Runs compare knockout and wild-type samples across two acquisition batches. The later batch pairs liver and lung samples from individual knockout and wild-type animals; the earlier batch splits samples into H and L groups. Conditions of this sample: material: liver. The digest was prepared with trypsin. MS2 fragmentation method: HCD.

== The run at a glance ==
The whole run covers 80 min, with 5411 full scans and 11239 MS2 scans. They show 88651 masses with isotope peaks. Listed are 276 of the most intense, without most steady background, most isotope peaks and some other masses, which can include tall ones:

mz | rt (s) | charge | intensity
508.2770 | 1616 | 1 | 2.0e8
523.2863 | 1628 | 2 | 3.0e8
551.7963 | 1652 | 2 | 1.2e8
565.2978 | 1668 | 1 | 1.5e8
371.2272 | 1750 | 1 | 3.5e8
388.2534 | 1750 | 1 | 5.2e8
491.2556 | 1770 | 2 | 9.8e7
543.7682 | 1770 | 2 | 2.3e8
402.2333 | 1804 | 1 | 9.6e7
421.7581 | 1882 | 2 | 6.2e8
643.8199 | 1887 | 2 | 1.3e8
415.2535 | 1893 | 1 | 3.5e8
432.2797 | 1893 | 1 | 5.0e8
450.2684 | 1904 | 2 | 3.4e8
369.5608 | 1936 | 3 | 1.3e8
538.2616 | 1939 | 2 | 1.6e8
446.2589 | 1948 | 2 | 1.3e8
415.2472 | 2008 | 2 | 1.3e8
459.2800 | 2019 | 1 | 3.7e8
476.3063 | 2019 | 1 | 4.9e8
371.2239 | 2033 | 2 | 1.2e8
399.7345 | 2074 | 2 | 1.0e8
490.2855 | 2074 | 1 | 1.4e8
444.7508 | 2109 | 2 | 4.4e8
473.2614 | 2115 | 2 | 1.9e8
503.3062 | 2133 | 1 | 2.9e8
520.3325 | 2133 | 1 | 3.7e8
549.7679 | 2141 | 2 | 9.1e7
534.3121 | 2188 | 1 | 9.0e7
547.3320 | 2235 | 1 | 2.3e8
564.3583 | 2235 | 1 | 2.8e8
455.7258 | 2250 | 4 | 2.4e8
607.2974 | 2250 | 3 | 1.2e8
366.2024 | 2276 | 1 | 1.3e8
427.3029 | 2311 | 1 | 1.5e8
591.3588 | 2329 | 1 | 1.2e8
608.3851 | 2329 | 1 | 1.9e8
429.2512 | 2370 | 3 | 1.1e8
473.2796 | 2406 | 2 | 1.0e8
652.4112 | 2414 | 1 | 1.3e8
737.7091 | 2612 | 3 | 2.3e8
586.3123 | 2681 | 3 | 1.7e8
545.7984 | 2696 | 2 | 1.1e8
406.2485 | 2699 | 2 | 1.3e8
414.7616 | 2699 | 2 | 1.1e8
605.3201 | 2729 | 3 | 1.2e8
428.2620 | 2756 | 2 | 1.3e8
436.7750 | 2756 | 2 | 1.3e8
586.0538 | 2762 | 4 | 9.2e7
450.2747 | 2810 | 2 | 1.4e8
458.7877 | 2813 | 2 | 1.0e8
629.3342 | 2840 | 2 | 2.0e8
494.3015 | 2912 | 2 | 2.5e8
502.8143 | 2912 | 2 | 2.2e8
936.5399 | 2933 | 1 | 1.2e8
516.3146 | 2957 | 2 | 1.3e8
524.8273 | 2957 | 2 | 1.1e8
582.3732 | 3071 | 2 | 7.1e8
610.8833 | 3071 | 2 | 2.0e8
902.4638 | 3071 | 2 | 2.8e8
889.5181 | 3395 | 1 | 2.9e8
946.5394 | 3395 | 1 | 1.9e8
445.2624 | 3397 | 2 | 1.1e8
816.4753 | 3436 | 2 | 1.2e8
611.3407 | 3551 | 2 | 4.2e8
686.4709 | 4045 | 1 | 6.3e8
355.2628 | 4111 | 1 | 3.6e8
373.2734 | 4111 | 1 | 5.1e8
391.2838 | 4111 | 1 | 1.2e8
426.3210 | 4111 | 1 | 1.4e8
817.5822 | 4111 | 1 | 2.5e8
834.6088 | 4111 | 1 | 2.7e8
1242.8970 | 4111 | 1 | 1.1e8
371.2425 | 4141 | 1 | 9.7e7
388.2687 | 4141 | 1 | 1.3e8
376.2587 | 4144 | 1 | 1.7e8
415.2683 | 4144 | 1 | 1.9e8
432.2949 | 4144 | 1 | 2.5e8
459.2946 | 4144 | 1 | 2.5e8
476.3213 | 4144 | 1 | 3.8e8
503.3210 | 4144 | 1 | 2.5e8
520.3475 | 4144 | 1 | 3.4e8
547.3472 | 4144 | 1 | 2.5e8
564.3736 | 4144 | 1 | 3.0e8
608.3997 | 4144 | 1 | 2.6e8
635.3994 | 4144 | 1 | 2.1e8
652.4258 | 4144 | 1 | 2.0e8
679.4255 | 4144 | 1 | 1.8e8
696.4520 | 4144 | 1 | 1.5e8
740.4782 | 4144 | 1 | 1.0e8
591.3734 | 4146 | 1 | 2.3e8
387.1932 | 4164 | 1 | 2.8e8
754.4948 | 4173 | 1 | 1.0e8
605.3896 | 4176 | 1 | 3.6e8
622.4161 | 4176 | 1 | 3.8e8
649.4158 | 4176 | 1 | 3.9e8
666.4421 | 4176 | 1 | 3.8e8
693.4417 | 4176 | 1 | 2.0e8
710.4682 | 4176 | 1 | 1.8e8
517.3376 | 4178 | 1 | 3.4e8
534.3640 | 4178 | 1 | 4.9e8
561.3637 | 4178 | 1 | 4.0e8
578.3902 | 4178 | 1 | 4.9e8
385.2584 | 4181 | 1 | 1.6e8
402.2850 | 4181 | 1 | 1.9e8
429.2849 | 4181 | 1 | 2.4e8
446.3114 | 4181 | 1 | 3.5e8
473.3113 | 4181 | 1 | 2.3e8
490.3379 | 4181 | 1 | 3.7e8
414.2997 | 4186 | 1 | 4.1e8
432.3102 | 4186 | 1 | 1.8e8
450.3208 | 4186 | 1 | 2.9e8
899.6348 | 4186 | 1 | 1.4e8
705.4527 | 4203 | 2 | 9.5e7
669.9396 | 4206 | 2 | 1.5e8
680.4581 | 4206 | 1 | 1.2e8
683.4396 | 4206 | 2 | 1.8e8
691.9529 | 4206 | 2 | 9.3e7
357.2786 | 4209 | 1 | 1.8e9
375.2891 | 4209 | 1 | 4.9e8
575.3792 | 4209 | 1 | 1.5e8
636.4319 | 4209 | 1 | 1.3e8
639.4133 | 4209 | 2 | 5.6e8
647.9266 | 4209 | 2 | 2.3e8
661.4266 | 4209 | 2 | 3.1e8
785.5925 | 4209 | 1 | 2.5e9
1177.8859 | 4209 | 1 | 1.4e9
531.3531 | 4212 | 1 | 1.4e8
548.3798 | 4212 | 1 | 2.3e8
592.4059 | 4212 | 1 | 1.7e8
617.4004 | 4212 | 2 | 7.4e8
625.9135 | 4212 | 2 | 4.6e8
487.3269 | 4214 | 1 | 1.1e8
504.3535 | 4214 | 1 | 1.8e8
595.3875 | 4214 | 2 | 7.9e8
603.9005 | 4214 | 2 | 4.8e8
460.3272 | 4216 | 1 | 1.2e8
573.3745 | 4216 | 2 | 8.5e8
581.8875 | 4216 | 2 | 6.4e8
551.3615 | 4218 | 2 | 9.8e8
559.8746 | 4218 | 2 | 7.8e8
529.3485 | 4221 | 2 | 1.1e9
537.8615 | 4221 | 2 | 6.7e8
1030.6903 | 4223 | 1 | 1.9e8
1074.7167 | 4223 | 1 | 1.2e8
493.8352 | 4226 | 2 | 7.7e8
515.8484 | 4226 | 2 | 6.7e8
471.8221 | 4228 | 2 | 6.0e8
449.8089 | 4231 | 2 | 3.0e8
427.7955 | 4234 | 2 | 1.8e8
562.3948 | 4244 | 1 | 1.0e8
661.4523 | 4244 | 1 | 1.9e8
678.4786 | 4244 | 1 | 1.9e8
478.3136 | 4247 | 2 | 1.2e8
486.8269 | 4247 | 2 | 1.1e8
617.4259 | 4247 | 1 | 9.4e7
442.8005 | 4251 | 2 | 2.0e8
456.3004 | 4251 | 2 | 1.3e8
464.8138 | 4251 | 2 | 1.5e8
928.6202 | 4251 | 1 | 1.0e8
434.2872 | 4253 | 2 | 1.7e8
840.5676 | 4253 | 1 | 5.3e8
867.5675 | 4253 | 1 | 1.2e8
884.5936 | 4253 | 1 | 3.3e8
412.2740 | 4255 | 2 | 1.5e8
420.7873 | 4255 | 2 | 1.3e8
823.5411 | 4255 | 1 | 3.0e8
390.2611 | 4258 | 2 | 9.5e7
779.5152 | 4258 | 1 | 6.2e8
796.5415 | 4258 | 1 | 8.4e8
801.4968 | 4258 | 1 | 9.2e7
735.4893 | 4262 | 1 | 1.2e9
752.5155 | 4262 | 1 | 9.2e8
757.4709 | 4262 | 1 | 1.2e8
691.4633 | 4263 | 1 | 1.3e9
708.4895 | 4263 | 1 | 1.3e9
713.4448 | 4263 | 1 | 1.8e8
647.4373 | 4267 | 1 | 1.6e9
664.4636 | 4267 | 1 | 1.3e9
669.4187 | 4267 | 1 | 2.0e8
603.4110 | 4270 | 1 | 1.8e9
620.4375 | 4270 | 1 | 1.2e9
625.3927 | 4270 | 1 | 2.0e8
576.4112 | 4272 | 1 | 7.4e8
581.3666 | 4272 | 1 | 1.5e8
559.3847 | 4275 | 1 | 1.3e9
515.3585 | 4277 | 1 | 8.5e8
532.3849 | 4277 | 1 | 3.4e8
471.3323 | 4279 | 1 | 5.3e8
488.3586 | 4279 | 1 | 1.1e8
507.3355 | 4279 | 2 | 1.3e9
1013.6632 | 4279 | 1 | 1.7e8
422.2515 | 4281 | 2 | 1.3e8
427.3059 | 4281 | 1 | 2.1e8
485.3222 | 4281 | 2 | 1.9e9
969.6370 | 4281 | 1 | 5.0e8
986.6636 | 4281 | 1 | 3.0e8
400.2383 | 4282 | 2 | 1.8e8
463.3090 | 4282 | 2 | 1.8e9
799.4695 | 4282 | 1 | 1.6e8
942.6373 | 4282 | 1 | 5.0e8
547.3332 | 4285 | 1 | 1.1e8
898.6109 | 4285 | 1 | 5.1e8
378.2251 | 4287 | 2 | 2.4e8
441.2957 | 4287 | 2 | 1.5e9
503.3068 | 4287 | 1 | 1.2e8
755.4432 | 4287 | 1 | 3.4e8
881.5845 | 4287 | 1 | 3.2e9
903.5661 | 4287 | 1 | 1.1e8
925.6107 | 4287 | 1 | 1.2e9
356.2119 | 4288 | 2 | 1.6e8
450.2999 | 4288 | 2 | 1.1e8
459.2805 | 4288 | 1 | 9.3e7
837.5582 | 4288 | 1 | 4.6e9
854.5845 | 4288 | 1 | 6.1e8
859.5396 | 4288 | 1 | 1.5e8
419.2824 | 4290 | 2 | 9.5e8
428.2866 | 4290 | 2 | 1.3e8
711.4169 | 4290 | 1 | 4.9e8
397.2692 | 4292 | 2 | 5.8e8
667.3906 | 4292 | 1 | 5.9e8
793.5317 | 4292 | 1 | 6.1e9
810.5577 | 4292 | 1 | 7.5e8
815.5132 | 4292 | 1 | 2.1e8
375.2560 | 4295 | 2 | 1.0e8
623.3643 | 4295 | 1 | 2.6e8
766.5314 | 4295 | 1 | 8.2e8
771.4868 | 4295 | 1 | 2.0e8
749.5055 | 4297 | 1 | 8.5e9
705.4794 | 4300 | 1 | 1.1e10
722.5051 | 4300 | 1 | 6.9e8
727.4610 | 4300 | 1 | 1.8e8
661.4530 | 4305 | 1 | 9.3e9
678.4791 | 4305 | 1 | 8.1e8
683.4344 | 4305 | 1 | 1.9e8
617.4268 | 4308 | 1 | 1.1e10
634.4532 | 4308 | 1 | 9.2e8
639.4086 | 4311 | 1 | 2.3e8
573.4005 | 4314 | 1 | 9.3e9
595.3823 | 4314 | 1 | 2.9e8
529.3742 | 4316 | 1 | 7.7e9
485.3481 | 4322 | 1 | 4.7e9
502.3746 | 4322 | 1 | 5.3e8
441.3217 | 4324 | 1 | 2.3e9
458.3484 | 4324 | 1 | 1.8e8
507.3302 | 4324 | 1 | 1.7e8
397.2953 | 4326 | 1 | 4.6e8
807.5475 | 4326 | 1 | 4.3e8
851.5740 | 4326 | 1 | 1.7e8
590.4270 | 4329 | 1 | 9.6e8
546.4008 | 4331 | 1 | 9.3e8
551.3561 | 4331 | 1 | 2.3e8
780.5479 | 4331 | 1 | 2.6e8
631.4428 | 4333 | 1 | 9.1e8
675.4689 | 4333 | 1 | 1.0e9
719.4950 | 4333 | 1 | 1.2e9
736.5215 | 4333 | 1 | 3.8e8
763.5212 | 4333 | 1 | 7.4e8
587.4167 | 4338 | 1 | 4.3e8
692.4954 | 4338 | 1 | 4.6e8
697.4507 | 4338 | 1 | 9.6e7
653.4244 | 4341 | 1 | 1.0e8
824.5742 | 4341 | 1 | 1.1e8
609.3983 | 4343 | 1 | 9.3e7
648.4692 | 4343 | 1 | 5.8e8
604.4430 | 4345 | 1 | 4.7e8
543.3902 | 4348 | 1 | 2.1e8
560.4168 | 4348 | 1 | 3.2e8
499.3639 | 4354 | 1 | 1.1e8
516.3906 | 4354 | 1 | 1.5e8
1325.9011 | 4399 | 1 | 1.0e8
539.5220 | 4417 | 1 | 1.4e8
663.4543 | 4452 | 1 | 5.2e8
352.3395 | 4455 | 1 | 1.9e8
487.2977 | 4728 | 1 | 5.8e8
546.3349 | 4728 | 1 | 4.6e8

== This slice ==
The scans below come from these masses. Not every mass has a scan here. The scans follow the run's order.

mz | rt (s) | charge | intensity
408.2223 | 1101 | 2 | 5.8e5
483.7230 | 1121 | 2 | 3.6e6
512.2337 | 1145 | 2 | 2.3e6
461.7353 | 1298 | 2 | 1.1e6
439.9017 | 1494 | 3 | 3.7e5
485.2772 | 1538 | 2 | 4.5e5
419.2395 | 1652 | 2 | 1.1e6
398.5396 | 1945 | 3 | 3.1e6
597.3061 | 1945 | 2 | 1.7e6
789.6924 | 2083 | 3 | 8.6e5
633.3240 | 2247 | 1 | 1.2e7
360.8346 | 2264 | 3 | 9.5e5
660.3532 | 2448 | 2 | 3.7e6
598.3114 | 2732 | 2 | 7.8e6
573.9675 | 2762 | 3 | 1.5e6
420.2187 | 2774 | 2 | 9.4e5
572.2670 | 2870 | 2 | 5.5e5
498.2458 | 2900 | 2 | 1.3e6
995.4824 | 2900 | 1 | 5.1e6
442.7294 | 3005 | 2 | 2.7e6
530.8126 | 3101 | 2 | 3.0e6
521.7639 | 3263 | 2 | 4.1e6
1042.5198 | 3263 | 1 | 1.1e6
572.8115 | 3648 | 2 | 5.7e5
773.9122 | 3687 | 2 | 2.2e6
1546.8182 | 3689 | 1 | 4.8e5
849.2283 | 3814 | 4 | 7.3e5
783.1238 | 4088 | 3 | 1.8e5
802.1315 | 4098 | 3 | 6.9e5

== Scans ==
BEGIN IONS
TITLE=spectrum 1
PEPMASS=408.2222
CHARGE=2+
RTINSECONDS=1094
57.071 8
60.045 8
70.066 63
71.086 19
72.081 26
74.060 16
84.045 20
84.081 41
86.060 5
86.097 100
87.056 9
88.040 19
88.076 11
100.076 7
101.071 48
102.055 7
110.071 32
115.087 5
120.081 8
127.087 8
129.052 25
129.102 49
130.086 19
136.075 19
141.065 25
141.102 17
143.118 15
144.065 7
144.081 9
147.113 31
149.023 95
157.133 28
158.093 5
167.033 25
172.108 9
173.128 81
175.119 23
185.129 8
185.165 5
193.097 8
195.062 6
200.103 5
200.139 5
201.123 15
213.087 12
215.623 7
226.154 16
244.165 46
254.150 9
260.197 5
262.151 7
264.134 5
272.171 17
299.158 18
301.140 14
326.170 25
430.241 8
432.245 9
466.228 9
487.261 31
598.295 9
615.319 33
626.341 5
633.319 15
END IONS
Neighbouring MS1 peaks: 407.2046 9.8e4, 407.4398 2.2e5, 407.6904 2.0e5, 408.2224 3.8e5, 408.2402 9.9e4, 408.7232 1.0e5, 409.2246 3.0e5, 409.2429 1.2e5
Assignments: y1+ = 175.12, y2+ = 262.15, y4+ = 430.24, y4++ = 215.62, y5+ = 487.26, y6+ = 615.32, b2+ = 201.12, y1-NH3+ = 158.09, y6-NH3+ = 598.30, y6-H2O++ = 299.16, b5-NH3+ = 466.23, a1+ = 60.05, a2+ = 173.13, immonium P = 70.07, immonium Q-NH3 = 84.05, immonium L/I = 86.10, immonium Q = 101.07
Match: SIQGPASR
Match probability: 0.98
Lower-ranked matches: none in contention

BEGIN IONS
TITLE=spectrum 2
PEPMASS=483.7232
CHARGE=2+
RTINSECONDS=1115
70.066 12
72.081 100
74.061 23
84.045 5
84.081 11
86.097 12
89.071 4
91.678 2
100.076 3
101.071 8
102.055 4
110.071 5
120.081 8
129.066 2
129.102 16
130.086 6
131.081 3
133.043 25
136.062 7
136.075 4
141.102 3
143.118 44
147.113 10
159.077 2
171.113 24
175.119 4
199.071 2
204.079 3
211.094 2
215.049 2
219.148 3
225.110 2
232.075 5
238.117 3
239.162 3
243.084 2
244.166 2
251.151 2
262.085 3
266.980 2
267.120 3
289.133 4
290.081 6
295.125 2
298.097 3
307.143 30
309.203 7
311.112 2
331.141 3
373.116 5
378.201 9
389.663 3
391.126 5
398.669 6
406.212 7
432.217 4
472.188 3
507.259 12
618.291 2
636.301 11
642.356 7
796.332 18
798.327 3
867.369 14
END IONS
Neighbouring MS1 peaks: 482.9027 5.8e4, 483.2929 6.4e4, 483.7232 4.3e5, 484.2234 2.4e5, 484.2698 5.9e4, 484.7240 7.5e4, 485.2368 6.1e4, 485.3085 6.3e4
Assignments: y1+ = 147.11, y2+ = 307.14, y3+ = 406.21, y4+ = 507.26, y5+ = 636.30, y6+ = 796.33, y6++ = 398.67, y7+ = 867.37, b2+ = 171.11, b3+ = 331.14, y1-H2O+ = 129.10, y1-NH3+ = 130.09, y2-H2O+ = 289.13, y5-H2O+ = 618.29, y6-H2O++ = 389.66, a2+ = 143.12, int. AC(+57.02)-CO = 204.08, int. AC(+57.02) = 232.08, int. C(+57.02)E-CO = 262.09, int. C(+57.02)E = 290.08, int. C(+57.02)ET-H2O = 373.12, int. C(+57.02)ET = 391.13, immonium V = 72.08, immonium T = 74.06, immonium E-H2O = 84.05, immonium K-NH3 = 84.08, immonium E = 102.06, immonium C(cam) = 133.04
Match: VAC(+57.02)ETVC(+57.02)K
Match probability: 0.99
Lower-ranked matches: none in contention

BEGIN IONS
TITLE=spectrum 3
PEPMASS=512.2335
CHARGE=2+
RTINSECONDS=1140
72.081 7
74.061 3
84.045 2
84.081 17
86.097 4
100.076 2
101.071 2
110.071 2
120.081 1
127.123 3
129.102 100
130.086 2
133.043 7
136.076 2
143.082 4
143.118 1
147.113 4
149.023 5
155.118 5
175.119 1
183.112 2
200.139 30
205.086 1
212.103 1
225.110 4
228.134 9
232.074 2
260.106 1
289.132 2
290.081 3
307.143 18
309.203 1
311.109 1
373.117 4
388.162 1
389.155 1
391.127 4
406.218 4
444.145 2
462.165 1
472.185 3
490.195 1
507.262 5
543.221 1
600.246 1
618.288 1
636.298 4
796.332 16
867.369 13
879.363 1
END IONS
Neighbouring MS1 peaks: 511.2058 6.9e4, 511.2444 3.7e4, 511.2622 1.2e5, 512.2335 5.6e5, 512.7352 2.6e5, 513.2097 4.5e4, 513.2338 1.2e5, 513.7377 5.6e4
Relative to scan 2, the neutral mass is about 57.02 Da heavier. The peaks in common include scan 2's y1+, y2+, y4+, y5+, y6+ and y7+. Moved by the same mass: scan 2's b2+ to 228.13, b3+ to 388.16.
Assignments: y1+ = 147.11, y2+ = 307.14, y4+ = 507.26, y5+ = 636.30, y6+ = 796.33, y7+ = 867.37, b2+ = 228.13, b3+ = 388.16, y1-NH3+ = 130.09, y2-H2O+ = 289.13, y5-H2O+ = 618.29, b5-H2O+ = 600.25, a1+ = 129.10, a2+ = 200.14, int. AC(+57.02) = 232.07, int. VC(+57.02) = 260.11, int. C(+57.02)E = 290.08, int. C(+57.02)ET-H2O = 373.12, int. C(+57.02)ET = 391.13, int. AC(+57.02)ET = 462.17, int. C(+57.02)ETV = 490.20, immonium V = 72.08, immonium T = 74.06, immonium E-H2O = 84.05, immonium K-NH3 = 84.08, immonium C(cam) = 133.04
Match: (+57.02)-VAC(+57.02)ETVC(+57.02)K
Match probability: 0.85
Lower-ranked matches: none in contention

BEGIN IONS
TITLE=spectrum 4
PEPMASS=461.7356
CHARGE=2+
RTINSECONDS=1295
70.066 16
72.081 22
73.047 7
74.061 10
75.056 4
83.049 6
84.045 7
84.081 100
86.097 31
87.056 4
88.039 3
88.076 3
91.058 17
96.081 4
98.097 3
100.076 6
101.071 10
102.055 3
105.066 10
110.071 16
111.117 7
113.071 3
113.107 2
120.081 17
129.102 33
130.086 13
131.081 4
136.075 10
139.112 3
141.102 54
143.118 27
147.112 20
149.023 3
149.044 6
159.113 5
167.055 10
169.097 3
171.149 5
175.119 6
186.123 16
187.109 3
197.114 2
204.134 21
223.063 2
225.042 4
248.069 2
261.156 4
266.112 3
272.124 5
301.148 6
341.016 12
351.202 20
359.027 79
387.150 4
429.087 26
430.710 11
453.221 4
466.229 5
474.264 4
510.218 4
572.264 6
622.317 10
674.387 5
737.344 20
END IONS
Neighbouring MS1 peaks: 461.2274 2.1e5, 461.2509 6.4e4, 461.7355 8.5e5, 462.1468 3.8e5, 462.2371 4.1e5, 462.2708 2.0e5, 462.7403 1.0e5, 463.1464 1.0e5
Assignments: y1+ = 147.11, y2+ = 204.13, y3+ = 351.20, y4+ = 466.23, y6+ = 622.32, y7+ = 737.34, b1+ = 186.12, b2+ = 301.15, b5+ = 572.26, y1-H2O+ = 129.10, y1-NH3+ = 130.09, y2-NH3+ = 187.11, precursor-NH3++ = 453.22, int. DGV = 272.12, int. DGVD = 387.15, immonium V = 72.08, immonium K-NH3 = 84.08, immonium D = 88.04, immonium F = 120.08
Match: (+57.02)-KDGVDFGK
Match probability: 0.85
Lower-ranked matches: none in contention

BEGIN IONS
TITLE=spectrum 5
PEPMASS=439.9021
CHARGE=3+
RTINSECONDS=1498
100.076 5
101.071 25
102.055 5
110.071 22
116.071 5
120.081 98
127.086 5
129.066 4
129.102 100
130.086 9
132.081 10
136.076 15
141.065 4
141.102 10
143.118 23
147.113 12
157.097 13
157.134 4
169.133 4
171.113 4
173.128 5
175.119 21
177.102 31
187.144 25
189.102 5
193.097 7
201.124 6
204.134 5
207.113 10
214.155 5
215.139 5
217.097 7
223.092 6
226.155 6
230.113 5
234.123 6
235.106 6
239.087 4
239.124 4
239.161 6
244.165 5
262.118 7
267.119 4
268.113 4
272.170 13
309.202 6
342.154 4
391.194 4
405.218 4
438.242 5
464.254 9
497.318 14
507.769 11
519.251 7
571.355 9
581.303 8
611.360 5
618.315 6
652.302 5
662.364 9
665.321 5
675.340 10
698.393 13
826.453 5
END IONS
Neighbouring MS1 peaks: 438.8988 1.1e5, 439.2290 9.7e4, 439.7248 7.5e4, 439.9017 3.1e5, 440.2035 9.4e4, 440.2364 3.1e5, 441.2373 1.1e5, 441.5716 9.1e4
Assignments: y1+ = 175.12, y2+ = 272.17, y4+ = 497.32, y5+ = 611.36, y6+ = 698.39, y7+ = 826.45, y8++ = 464.25, y9++ = 507.77, y10++ = 581.30, b2+ = 157.10, b4+ = 391.19, y7-NH3++ = 405.22, a2+ = 129.10, int. FS-CO = 207.11, int. FS-H2O = 217.10, int. PK = 226.16, int. TQ = 230.11, int. FS = 235.11, immonium Q = 101.07, immonium F = 120.08
Match: GVFSTQSNPKPR
Match probability: 0.99
Lower-ranked matches: none in contention

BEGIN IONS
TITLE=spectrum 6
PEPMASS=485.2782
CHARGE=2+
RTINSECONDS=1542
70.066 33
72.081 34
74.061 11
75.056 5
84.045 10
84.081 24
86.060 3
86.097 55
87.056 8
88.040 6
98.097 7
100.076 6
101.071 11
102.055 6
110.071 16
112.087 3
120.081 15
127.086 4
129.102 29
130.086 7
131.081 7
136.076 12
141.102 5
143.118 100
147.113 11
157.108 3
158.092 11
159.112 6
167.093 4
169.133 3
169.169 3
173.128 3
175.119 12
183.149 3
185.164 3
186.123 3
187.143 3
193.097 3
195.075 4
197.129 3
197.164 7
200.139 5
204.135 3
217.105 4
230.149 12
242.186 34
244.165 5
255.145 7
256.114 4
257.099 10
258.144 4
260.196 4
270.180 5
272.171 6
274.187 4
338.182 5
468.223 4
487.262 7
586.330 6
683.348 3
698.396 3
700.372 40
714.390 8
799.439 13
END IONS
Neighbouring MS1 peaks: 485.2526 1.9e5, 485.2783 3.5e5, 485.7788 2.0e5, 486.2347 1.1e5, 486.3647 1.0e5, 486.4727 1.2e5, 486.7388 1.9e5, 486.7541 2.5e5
Assignments: y1+ = 175.12, y2+ = 272.17, y7+ = 700.37, y8+ = 799.44, b2+ = 270.18, y1-H2O+ = 157.11, y1-NH3+ = 158.09, y2-NH3+ = 255.15, y7-NH3+ = 683.35, a1+ = 143.12, a2+ = 242.19, immonium P = 70.07, immonium V = 72.08, immonium Q-NH3 = 84.05, immonium L/I = 86.10, immonium Q = 101.07, immonium R-NH3 = 112.09
Match: (+57.02)-LVSVGGQPR
Match probability: 0.85
Lower-ranked matches: none in contention

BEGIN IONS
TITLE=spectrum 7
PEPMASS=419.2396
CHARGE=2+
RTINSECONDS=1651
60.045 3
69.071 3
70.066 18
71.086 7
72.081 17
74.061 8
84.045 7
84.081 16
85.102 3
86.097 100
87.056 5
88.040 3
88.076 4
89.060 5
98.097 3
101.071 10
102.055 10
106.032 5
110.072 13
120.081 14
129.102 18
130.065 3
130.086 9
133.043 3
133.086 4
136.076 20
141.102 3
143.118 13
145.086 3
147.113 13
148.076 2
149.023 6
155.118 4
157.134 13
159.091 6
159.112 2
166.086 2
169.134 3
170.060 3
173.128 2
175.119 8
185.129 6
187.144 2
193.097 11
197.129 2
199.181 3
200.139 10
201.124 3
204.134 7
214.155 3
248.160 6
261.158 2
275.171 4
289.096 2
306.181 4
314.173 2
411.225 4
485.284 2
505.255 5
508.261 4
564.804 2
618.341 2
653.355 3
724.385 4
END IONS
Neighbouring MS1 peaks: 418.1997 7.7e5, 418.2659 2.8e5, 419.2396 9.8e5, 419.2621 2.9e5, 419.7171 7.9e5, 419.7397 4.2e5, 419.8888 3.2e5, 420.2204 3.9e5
Assignments: y1+ = 147.11, y2+ = 248.16, y3+ = 411.23, y5+ = 653.36, y6+ = 724.39, b2+ = 185.13, b3+ = 314.17, y1-H2O+ = 129.10, y1-NH3+ = 130.09, a2+ = 157.13, immonium T = 74.06, immonium E-H2O = 84.05, immonium K-NH3 = 84.08, immonium L/I = 86.10, immonium E = 102.06, immonium Y = 136.08
Match: LAEIYTK
Match probability: 0.80
Lower-ranked matches: none in contention

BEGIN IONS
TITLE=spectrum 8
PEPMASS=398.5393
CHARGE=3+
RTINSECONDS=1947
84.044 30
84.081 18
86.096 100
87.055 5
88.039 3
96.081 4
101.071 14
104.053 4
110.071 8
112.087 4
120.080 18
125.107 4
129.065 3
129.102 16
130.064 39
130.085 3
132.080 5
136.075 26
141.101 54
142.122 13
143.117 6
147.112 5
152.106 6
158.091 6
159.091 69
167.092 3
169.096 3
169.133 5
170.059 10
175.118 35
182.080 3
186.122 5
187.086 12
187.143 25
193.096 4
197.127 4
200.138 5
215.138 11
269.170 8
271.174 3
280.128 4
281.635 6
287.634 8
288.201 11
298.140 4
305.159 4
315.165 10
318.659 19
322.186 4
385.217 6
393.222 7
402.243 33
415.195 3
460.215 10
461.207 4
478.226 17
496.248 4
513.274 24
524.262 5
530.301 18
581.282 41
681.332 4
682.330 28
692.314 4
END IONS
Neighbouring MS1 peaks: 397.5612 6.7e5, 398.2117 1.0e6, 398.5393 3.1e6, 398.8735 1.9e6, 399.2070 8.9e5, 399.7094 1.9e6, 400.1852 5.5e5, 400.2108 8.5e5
Assignments: y1+ = 175.12, y2+ = 288.20, y3+ = 402.24, y4+ = 530.30, b1+ = 186.12, b2+ = 315.17, b3+ = 478.23, y1-NH3+ = 158.09, y2-NH3+ = 271.17, y3-NH3+ = 385.22, y4-NH3+ = 513.27, b2-NH3+ = 298.14, b3-H2O+ = 460.22, immonium E-H2O = 84.04, immonium K-NH3 = 84.08, immonium L/I = 86.10, immonium N = 87.06, immonium Q = 101.07, immonium R-NH3 = 112.09, immonium Y = 136.08, immonium W = 159.09
Match: (+57.02)-KEYWQNLR
Match probability: 0.85
Lower-ranked matches: none in contention

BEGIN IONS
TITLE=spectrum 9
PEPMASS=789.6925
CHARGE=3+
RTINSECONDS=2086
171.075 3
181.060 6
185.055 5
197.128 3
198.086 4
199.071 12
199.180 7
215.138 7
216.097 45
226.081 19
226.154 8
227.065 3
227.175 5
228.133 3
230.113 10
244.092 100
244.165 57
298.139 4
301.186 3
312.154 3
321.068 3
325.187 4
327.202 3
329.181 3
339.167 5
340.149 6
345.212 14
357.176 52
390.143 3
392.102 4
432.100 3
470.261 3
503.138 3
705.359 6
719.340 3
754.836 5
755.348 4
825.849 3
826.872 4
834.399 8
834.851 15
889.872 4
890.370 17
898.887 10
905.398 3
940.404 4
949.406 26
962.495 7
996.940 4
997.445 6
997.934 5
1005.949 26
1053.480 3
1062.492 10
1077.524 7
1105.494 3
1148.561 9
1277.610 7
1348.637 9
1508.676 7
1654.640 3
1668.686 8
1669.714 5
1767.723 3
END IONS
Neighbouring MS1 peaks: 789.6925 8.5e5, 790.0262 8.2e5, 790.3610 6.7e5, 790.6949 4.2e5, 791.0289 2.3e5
Assignments: y2+ = 244.17, y3+ = 345.21, y6+ = 705.36, y7+ = 834.40, y8+ = 962.50, y9+ = 1077.52, y10+ = 1148.56, y11+ = 1277.61, y12+ = 1348.64, y13+ = 1508.68, y13++ = 754.84, y14+ = 1668.69, y14++ = 834.85, y15++ = 898.89, y16++ = 949.41, y17++ = 1005.95, y18++ = 1062.49, b2+ = 244.09, b3+ = 357.18, b4+ = 470.26, y2-H2O+ = 226.15, y3-H2O+ = 327.20, y14-H2O++ = 825.85, y15-H2O++ = 889.87, y15-NH3++ = 890.37, y16-H2O++ = 940.40, y17-H2O++ = 996.94, y17-NH3++ = 997.45, y18-H2O++ = 1053.48, b2-H2O+ = 226.08, b2-NH3+ = 227.07, b3-H2O+ = 339.17, b3-NH3+ = 340.15, a2+ = 216.10, a3+ = 329.18, int. LT-H2O = 197.13, int. IL-CO = 199.18, int. LT = 215.14, int. IL = 227.18, int. TQ = 230.11, int. C(+57.02)C(+57.02) = 321.07, int. TQC(+57.02) = 390.14, int. C(+57.02)C(+57.02)A = 392.10
Match: NEILTQC(+57.02)C(+57.02)AEADKESC(+57.02)LTPK
Match probability: 0.99
Lower-ranked matches: none in contention

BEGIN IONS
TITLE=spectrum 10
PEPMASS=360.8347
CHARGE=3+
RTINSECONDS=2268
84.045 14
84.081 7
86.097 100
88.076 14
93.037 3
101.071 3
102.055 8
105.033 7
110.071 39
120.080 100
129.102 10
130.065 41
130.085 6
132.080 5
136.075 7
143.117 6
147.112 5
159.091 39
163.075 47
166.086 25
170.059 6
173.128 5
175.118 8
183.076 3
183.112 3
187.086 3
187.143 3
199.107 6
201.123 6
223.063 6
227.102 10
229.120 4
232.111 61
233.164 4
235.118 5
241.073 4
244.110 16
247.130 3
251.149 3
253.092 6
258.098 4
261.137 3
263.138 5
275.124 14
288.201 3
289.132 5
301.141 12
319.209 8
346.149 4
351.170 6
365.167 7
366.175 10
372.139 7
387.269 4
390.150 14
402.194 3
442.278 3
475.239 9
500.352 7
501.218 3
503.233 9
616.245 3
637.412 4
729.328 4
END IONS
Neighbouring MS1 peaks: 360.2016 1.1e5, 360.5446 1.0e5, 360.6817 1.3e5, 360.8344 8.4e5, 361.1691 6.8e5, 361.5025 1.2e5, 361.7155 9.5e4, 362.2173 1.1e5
Assignments: y1+ = 166.09, b2+ = 229.12, b3+ = 366.18, b4+ = 503.23, b6+ = 729.33, b6++ = 365.17, a2+ = 201.12, a4+ = 475.24, int. PE-CO = 199.11, int. PE = 227.10, int. HP = 235.12, int. HH-CO = 247.13, int. DH = 253.09, int. HH = 275.12, int. DHH = 390.15, int. HHPE = 501.22, immonium E-H2O = 84.05, immonium L/I = 86.10, immonium E = 102.06, immonium H = 110.07, immonium F = 120.08, immonium W = 159.09
Match: LDHHPEWF
Match probability: 0.50
Lower-ranked matches: none in contention

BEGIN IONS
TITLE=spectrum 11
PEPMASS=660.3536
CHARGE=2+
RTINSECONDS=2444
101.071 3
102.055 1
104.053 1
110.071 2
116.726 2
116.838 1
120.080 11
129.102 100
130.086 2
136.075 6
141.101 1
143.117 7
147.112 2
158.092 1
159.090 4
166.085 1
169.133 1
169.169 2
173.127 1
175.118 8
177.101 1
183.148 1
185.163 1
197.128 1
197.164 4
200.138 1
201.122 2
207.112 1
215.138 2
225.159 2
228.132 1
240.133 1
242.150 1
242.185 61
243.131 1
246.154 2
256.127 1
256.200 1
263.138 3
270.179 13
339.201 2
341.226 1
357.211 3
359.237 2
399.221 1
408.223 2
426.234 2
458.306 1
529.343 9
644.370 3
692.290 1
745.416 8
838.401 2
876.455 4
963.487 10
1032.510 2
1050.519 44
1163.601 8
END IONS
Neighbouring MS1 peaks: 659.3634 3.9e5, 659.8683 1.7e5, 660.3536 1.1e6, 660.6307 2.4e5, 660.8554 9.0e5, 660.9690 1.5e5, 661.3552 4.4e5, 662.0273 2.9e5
Assignments: y1+ = 175.12, y2+ = 246.15, y3+ = 359.24, y4+ = 458.31, y5+ = 529.34, y6+ = 644.37, y7+ = 745.42, y8+ = 876.46, y9+ = 963.49, y10+ = 1050.52, y11+ = 1163.60, b2+ = 270.18, b3+ = 357.21, y1-NH3+ = 158.09, y3-H2O+ = 341.23, y10-H2O+ = 1032.51, b3-H2O+ = 339.20, b4-H2O+ = 426.23, a1+ = 129.10, a2+ = 242.19, int. LS-CO = 173.13, int. LS = 201.12, int. DAVL = 399.22, immonium M = 104.05
Match: (+57.02)-VLSSMTDAVLAR
Match probability: 0.85
Lower-ranked matches: none in contention

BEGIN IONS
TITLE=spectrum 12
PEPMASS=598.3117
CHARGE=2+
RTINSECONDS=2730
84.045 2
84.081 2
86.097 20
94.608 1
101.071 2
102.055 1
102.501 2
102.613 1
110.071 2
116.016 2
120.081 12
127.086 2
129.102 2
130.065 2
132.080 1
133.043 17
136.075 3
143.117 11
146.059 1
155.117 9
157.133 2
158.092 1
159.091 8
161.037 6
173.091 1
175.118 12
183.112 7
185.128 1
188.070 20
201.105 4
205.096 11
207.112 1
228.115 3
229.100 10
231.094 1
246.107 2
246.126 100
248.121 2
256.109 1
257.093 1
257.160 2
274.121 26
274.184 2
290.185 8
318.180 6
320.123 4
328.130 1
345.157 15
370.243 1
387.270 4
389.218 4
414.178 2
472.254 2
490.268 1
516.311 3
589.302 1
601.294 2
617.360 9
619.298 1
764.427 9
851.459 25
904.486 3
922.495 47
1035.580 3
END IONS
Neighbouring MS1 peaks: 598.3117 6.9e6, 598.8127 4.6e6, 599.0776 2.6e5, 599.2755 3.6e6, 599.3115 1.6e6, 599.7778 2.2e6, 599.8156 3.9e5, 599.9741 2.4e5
Assignments: y1+ = 175.12, y2+ = 274.18, y3+ = 387.27, y4+ = 516.31, y5+ = 617.36, y6+ = 764.43, y7+ = 851.46, y8+ = 922.50, y9+ = 1035.58, b2+ = 274.12, b3+ = 345.16, y1-NH3+ = 158.09, y2-NH3+ = 257.16, y3-NH3+ = 370.24, y8-H2O+ = 904.49, b2-H2O+ = 256.11, b4-H2O+ = 414.18, a1+ = 133.04, a2+ = 246.13, precursor-H2O++ = 589.30, int. LA-CO = 157.13, int. LA = 185.13, immonium E-H2O = 84.05, immonium L/I = 86.10, immonium E = 102.06, immonium F = 120.08
Match: C(+57.02)LASFTELVR
Match probability: 0.99
Lower-ranked matches: none in contention

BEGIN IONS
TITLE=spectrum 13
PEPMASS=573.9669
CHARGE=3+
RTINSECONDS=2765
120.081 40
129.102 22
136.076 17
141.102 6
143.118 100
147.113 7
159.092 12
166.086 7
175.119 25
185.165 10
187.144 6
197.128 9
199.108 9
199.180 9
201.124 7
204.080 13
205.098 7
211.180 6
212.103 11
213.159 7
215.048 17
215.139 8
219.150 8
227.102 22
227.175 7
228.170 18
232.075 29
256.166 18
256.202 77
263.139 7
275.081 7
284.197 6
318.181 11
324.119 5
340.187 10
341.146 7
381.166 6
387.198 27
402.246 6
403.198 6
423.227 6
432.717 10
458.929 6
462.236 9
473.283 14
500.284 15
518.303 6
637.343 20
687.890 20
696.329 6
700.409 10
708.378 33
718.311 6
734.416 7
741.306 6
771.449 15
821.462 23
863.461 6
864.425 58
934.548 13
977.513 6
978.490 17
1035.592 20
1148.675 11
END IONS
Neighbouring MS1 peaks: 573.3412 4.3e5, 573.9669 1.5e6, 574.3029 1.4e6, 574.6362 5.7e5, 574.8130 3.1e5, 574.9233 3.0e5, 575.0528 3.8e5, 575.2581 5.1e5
Assignments: y1+ = 175.12, y3+ = 387.20, y4+ = 500.28, y5+ = 637.34, y6+ = 708.38, y7+ = 821.46, y8+ = 934.55, y9+ = 1035.59, y9++ = 518.30, y10+ = 1148.68, y12++ = 687.89, y12+++ = 458.93, b2+ = 232.08, a2+ = 204.08, int. PEL = 340.19, int. NPE = 341.15
Match: AC(+57.02)NPELTLIAHLPDR
Match probability: 0.99
Lower-ranked matches: none in contention

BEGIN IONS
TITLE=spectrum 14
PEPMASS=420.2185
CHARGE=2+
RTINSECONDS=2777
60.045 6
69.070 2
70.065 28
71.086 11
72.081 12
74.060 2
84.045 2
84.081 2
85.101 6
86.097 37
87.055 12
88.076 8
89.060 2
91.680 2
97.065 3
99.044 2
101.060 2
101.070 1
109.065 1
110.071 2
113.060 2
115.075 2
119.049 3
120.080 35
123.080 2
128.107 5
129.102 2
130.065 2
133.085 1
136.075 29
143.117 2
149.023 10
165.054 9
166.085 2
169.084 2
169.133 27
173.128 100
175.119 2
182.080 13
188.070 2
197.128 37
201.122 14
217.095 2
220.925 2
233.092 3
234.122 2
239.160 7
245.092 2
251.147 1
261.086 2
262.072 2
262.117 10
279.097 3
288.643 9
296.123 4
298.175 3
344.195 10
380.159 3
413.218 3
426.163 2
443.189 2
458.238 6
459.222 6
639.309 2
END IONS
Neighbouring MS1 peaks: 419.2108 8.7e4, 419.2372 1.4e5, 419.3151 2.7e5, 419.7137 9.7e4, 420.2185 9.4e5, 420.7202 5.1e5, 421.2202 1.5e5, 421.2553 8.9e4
Assignments: y1+ = 182.08, y2+ = 296.12, y3+ = 443.19, y5+ = 639.31, b2+ = 201.12, b3+ = 298.18, y2-NH3+ = 279.10, y3-NH3+ = 426.16, a1+ = 60.05, a2+ = 173.13, int. PV-CO = 169.13, int. PV = 197.13, int. FN-CO = 234.12, int. FN = 262.12, int. PVF = 344.20, int. PVFN = 458.24, immonium P = 70.07, immonium V = 72.08, immonium L/I = 86.10, immonium N = 87.06, immonium F = 120.08, immonium Y = 136.08
Match: SIPVFNY
Match probability: 0.45
Lower-ranked matches: none in contention

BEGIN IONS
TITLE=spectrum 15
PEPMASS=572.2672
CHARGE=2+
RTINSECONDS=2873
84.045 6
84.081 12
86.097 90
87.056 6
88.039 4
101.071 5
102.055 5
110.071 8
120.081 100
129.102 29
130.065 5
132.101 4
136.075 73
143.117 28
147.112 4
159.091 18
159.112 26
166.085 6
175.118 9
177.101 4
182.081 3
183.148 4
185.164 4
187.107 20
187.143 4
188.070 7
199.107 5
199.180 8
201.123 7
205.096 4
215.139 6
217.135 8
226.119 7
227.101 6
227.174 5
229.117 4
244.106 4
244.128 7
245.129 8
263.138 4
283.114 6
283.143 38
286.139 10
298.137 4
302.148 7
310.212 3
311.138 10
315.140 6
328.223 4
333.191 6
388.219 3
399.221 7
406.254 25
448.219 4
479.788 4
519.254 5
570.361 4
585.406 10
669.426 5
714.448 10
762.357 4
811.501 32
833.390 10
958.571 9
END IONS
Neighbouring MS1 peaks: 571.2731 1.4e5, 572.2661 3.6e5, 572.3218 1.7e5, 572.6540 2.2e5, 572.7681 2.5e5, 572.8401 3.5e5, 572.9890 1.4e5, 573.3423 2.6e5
Assignments: y1+ = 205.10, y2+ = 333.19, y3+ = 448.22, y4+ = 519.25, y6+ = 762.36, y7+ = 833.39, b2+ = 311.14, a2+ = 283.14, immonium K-NH3 = 84.08, immonium D = 88.04, immonium F = 120.08, immonium Y = 136.08, immonium W = 159.09
Match: YFAGWADKW
Match probability: 0.85
Lower-ranked matches: none in contention

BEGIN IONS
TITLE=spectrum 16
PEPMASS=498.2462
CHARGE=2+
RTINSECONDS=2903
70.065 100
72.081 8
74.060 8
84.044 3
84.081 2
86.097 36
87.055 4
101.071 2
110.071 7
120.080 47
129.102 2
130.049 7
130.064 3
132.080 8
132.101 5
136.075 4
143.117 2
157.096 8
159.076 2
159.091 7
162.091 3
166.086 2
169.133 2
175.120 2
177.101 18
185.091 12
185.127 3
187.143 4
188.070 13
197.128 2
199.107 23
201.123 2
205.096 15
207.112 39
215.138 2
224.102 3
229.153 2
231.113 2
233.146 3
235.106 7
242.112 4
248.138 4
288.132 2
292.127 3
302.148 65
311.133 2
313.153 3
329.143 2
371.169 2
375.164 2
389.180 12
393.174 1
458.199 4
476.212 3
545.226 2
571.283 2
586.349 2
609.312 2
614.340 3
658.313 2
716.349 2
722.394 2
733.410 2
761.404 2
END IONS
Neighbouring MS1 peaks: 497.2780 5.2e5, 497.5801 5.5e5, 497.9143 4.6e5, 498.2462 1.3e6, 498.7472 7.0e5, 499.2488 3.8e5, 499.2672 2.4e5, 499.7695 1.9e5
Assignments: y1+ = 205.10, y2+ = 302.15, y3+ = 389.18, b2+ = 235.11, b3+ = 292.13, b4+ = 393.17, y3-H2O+ = 371.17, b4-H2O+ = 375.16, b5-H2O+ = 476.21, a2+ = 207.11, int. SP-CO = 157.10, int. GT = 159.08, int. SP = 185.09, int. TI-CO = 187.14, int. TI-H2O = 197.13, int. IS = 201.12, int. TI = 215.14, immonium P = 70.07, immonium T = 74.06, immonium L/I = 86.10, immonium F = 120.08, immonium W = 159.09
Match: SFGTTISPW
Match probability: 0.99
Lower-ranked matches: none in contention

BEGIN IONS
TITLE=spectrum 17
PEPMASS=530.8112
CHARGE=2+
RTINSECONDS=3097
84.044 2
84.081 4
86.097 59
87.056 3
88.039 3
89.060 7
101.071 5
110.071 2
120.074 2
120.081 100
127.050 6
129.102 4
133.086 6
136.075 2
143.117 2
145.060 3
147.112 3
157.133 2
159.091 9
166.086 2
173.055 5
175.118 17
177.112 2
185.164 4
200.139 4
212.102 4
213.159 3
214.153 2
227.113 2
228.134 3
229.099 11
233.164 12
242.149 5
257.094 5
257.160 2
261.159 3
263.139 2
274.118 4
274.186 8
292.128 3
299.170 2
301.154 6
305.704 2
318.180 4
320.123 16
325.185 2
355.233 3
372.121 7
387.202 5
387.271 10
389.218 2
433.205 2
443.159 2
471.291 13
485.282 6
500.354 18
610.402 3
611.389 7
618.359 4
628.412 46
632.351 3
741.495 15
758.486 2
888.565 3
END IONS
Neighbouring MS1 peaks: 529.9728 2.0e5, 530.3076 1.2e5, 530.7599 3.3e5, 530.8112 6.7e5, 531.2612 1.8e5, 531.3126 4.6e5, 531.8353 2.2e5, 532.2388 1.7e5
Assignments: y1+ = 175.12, y2+ = 274.19, y3+ = 387.27, y4+ = 500.35, y5+ = 628.41, y6+ = 741.50, y7+ = 888.57, b2+ = 173.06, b3+ = 320.12, b4+ = 433.21, y2-NH3+ = 257.16, y5-NH3+ = 611.39, a2+ = 145.06, a3+ = 292.13, int. LV-CO = 185.16, int. LV = 213.16, int. IQ-CO = 214.15, int. FI-CO = 233.16, int. IQ = 242.15, int. FI = 261.16, int. IQL = 355.23, int. FIQ = 389.22, immonium Q-NH3 = 84.04, immonium L/I = 86.10, immonium D = 88.04, immonium Q = 101.07, immonium F = 120.08
Match: GDFIQLLVR
Match probability: 0.99
Lower-ranked matches: none in contention

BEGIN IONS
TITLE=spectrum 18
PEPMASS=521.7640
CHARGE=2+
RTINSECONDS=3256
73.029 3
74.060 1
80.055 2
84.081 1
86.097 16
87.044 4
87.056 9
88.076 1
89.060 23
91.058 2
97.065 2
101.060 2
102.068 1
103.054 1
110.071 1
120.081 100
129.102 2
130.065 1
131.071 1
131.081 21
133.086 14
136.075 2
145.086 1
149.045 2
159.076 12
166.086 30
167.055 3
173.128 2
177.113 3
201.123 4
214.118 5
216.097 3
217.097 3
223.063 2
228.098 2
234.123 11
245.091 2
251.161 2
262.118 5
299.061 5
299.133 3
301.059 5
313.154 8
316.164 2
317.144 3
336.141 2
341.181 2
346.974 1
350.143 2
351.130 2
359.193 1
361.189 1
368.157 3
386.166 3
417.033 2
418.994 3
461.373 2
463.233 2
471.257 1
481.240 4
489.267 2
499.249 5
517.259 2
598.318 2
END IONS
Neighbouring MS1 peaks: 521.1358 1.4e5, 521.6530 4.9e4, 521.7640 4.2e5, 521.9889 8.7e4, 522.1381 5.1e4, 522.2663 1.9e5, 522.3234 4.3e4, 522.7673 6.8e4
Assignments: y1+ = 166.09, y2+ = 313.15, b2+ = 159.08, b3+ = 216.10, b4+ = 317.14, b6+ = 517.26, b4-H2O+ = 299.13, b5-H2O+ = 386.17, b6-H2O+ = 499.25, b7-H2O+ = 598.32, a2+ = 131.08, a6+ = 489.27, int. SL-CO = 173.13, int. SL = 201.12, int. VN = 214.12, int. NF-CO = 234.12, int. NF = 262.12, int. GTSL = 359.19, immonium T = 74.06, immonium L/I = 86.10, immonium N = 87.06, immonium F = 120.08
Match: SAGTSLVNFF
Match probability: 0.99
Lower-ranked matches: none in contention

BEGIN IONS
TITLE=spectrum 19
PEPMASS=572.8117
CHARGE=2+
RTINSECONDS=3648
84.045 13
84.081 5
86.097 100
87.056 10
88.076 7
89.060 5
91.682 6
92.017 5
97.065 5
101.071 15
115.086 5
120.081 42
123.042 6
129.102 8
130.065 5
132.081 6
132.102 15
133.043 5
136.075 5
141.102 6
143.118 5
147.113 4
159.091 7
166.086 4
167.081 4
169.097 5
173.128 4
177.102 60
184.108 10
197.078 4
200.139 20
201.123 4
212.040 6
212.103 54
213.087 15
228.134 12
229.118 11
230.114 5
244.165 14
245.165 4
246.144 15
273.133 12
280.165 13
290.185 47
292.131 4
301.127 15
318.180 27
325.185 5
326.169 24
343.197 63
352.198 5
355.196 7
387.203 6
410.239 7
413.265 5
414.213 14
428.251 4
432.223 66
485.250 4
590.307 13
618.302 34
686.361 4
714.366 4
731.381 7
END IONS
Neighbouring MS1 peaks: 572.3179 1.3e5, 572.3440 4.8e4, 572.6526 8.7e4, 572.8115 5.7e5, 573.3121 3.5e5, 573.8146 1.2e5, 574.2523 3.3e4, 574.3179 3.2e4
Assignments: y1+ = 132.10, y2+ = 246.14, y3+ = 343.20, b2+ = 318.18, b3+ = 432.22, b4+ = 618.30, b5+ = 731.38, y2-H2O+ = 228.13, y2-NH3+ = 229.12, y3-H2O+ = 325.19, y3-NH3+ = 326.17, b3-H2O+ = 414.21, a1+ = 177.10, a2+ = 290.19, a4+ = 590.31, int. AP-CO = 141.10, int. AP = 169.10, int. PN-CO = 184.11, int. PN = 212.10, int. NW-CO = 273.13, int. NW = 301.13, int. NWIA = 485.25, immonium L/I = 86.10, immonium N = 87.06, immonium F = 120.08, immonium W = 159.09
Match: (+57.02)-FLNWIAPNL
Match probability: 0.70
Lower-ranked matches: none in contention

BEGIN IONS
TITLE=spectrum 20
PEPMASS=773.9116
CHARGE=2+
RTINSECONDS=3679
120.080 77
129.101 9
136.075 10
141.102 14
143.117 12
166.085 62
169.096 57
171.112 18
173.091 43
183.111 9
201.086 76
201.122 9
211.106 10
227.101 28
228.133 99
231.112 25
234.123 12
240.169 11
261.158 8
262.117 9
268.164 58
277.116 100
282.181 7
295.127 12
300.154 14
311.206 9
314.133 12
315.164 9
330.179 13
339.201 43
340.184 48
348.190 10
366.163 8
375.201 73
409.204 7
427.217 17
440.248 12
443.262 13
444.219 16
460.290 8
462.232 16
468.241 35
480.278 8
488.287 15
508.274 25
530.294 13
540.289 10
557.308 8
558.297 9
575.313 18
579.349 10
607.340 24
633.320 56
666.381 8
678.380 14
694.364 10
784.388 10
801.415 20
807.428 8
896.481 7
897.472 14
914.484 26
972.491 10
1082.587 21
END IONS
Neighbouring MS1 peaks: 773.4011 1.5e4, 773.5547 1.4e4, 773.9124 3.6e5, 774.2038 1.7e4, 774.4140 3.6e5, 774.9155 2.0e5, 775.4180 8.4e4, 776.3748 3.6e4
Assignments: y1+ = 166.09, y2+ = 295.13, y3+ = 366.16, y6+ = 633.32, y9+ = 972.49, b2+ = 228.13, b3+ = 375.20, b4+ = 488.29, b5+ = 575.31, b7+ = 801.42, b8+ = 914.48, b10+ = 1082.59, y2-H2O+ = 277.12, b2-NH3+ = 211.11, b5-H2O+ = 557.31, b5-NH3+ = 558.30, b7-NH3+ = 784.39, b8-H2O+ = 896.48, b8-NH3+ = 897.47, a4+ = 460.29, int. PA-CO = 141.10, int. AV-CO = 143.12, int. PA = 169.10, int. AV = 171.11, int. AE-CO = 173.09, int. LS-H2O = 183.11, int. AE = 201.09, int. LS = 201.12, int. PE = 227.10, int. NF-CO = 234.12, int. FL = 261.16, int. NF = 262.12, int. PAV = 268.16, int. LPA = 282.18, int. VAE = 300.15, int. SPE = 314.13, int. FLS-H2O = 330.18, int. PAVA = 339.20, int. PEL = 340.18, int. FLS = 348.19, int. LSPE = 427.22, int. NFLS = 462.23, int. PAVAE = 468.24, int. PELPA = 508.27, int. PELPAV = 607.34, immonium F = 120.08
Match: LNFLSPELPAVAEF
Match probability: 0.99
Lower-ranked matches: none in contention

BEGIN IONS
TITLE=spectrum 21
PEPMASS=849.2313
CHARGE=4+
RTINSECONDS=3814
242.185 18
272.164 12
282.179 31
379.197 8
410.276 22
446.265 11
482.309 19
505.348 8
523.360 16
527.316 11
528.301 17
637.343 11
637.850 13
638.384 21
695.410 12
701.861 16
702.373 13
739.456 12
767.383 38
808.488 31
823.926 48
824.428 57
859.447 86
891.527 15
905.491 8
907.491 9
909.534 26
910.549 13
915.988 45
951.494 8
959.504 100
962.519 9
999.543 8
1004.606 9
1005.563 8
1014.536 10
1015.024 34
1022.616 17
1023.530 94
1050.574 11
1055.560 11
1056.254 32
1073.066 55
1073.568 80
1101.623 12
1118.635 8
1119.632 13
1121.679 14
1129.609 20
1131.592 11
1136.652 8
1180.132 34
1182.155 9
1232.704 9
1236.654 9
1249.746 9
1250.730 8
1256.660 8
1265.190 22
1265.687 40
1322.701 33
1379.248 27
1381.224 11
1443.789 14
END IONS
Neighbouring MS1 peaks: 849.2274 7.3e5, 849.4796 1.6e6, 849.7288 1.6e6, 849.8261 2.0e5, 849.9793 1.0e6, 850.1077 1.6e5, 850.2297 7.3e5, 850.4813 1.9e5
Assignments: y4+ = 482.31, y6+ = 739.46, y10++ = 637.34, y11++ = 701.86, y12++ = 767.38, y13++ = 823.93, y14++ = 859.45, y15++ = 915.99, y16++ = 959.50, y17++ = 1023.53, y18++ = 1073.07, y19++ = 1129.61, y20++ = 1180.13, y21++ = 1236.65, y22++ = 1265.19, y23++ = 1322.70, y24++ = 1379.25, y25+++ = 962.52, y28+++ = 1056.25, b11+ = 1136.65, b12+ = 1249.75, y10-NH3+ = 1256.66, y15-NH3++ = 907.49, y17-H2O++ = 1014.54, y17-NH3++ = 1015.02, b4-NH3+ = 379.20, b9-NH3+ = 905.49, b11-H2O+ = 1118.64, b11-NH3+ = 1119.63, b12-NH3+ = 1232.70, int. LK = 242.19, int. PAL = 282.18, int. PALK = 410.28, int. PALKI = 523.36, int. PALKID = 638.38, y10++ M+1 = 637.85, y13++ M+1 = 824.43, y18++ M+1 = 1073.57, y22++ M+1 = 1265.69
Match: QVPALKIDGITIVQSLAIMEYLEETRPIPR
Match probability: 0.90
Lower-ranked matches: none in contention

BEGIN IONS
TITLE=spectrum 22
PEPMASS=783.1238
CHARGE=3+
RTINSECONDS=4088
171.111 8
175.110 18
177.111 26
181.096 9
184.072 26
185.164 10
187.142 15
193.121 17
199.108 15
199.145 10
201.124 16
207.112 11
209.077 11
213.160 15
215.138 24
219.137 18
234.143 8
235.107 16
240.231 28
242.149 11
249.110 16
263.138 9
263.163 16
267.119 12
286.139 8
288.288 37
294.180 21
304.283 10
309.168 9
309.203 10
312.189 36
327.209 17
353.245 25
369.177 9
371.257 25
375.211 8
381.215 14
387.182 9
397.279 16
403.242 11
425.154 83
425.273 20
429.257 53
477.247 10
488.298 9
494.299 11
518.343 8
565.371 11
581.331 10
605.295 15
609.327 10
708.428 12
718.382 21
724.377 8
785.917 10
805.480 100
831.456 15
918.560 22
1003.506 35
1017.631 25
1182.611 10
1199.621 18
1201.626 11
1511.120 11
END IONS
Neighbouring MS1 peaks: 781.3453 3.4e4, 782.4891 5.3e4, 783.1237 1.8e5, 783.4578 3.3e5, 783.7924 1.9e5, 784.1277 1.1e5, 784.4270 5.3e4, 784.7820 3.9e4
Assignments: y2+ = 234.14, y3+ = 381.22, y4+ = 494.30, y6+ = 708.43, y7+ = 805.48, y7++ = 403.24, y8+ = 918.56, y9+ = 1017.63, b2+ = 235.11, b5+ = 605.30, b6+ = 718.38, b7+ = 831.46, b9+ = 1003.51, b11-H2O+ = 1199.62, a2+ = 207.11, int. LGD = 286.14, int. IPT-H2O = 294.18, int. IPT = 312.19, int. IPTL = 425.27
Match: YALQELLGDITLVIPTLIFSK
Match probability: 0.99
Lower-ranked matches: none in contention

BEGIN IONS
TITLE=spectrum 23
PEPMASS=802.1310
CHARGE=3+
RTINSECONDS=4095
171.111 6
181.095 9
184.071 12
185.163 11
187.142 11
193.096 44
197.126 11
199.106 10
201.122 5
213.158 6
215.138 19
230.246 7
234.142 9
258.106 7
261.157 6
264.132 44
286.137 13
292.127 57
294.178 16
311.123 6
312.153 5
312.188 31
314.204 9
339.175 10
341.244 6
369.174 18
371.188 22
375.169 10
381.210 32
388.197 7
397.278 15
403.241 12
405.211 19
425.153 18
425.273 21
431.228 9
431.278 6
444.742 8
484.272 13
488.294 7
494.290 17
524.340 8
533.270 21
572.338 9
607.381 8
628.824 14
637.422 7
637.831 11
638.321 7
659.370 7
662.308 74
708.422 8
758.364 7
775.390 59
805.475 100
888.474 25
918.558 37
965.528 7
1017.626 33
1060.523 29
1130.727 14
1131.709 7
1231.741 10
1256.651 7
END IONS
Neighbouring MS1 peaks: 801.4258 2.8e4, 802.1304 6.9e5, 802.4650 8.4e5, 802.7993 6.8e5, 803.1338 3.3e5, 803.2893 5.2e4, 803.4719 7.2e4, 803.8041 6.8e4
Against scan 22, the neutral mass is about 57.02 Da heavier. The peaks in common include that scan's y2+, y3+, y4+, y6+, y7+, y7++, y8+ and y9+. Shifted by that mass: that scan's b2+ to 292.13, b5+ to 662.31, b6+ to 775.39, b7+ to 888.47, b9+ to 1060.52.
Assignments: y2+ = 234.14, y3+ = 381.21, y4+ = 494.29, y5+ = 607.38, y6+ = 708.42, y7+ = 805.48, y7++ = 403.24, y8+ = 918.56, y9+ = 1017.63, b2+ = 292.13, b3+ = 405.21, b4+ = 533.27, b5+ = 662.31, b6+ = 775.39, b7+ = 888.47, b9+ = 1060.52, b6-NH3+ = 758.36, b11-H2O+ = 1256.65, a1+ = 193.10, a2+ = 264.13, int. LG = 171.11, int. PT-H2O = 181.10, int. LV-CO = 185.16, int. IT-CO = 187.14, int. IT-H2O = 197.13, int. PT = 199.11, int. LV = 213.16, int. IT = 215.14, int. QE = 258.11, int. IF = 261.16, int. LGD = 286.14, int. IPT-H2O = 294.18, int. IPT = 312.19, int. TLV = 314.20, int. LQE = 371.19, int. IPTL = 425.27, int. LQEL = 484.27, int. PTLIF = 572.34, int. PTLIFS = 659.37
Match: (+57.02)-YALQELLGDITLVIPTLIFSK
Match probability: 0.70
Lower-ranked matches: none in contention

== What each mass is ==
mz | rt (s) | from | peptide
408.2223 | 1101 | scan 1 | SIQGPASR
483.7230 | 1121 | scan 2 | VAC(+57.02)ETVC(+57.02)K
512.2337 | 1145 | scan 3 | (+57.02)-VAC(+57.02)ETVC(+57.02)K
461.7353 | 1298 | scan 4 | (+57.02)-KDGVDFGK
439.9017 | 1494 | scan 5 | GVFSTQSNPKPR
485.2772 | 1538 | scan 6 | (+57.02)-LVSVGGQPR
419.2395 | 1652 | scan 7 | LAEIYTK (uncertain)
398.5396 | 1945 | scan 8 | (+57.02)-KEYWQNLR
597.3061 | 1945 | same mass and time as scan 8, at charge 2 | (+57.02)-KEYWQNLR
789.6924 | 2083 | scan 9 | NEILTQC(+57.02)C(+57.02)AEADKESC(+57.02)LTPK
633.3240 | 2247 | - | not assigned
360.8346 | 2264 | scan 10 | LDHHPEWF (only a guess)
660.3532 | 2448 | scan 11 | (+57.02)-VLSSMTDAVLAR
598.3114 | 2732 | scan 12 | C(+57.02)LASFTELVR
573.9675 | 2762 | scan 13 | AC(+57.02)NPELTLIAHLPDR
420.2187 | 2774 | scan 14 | SIPVFNY (only a guess)
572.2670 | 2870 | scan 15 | YFAGWADKW
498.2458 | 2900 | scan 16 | SFGTTISPW
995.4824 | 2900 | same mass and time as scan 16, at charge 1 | SFGTTISPW
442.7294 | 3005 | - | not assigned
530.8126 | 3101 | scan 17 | GDFIQLLVR
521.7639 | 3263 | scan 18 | SAGTSLVNFF
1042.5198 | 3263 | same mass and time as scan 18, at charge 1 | SAGTSLVNFF
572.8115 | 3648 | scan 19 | (+57.02)-FLNWIAPNL (uncertain)
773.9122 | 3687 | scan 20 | LNFLSPELPAVAEF
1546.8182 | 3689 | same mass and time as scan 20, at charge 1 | LNFLSPELPAVAEF
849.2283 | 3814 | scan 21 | QVPALKIDGITIVQSLAIMEYLEETRPIPR
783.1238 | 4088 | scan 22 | YALQELLGDITLVIPTLIFSK
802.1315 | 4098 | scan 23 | (+57.02)-YALQELLGDITLVIPTLIFSK (uncertain)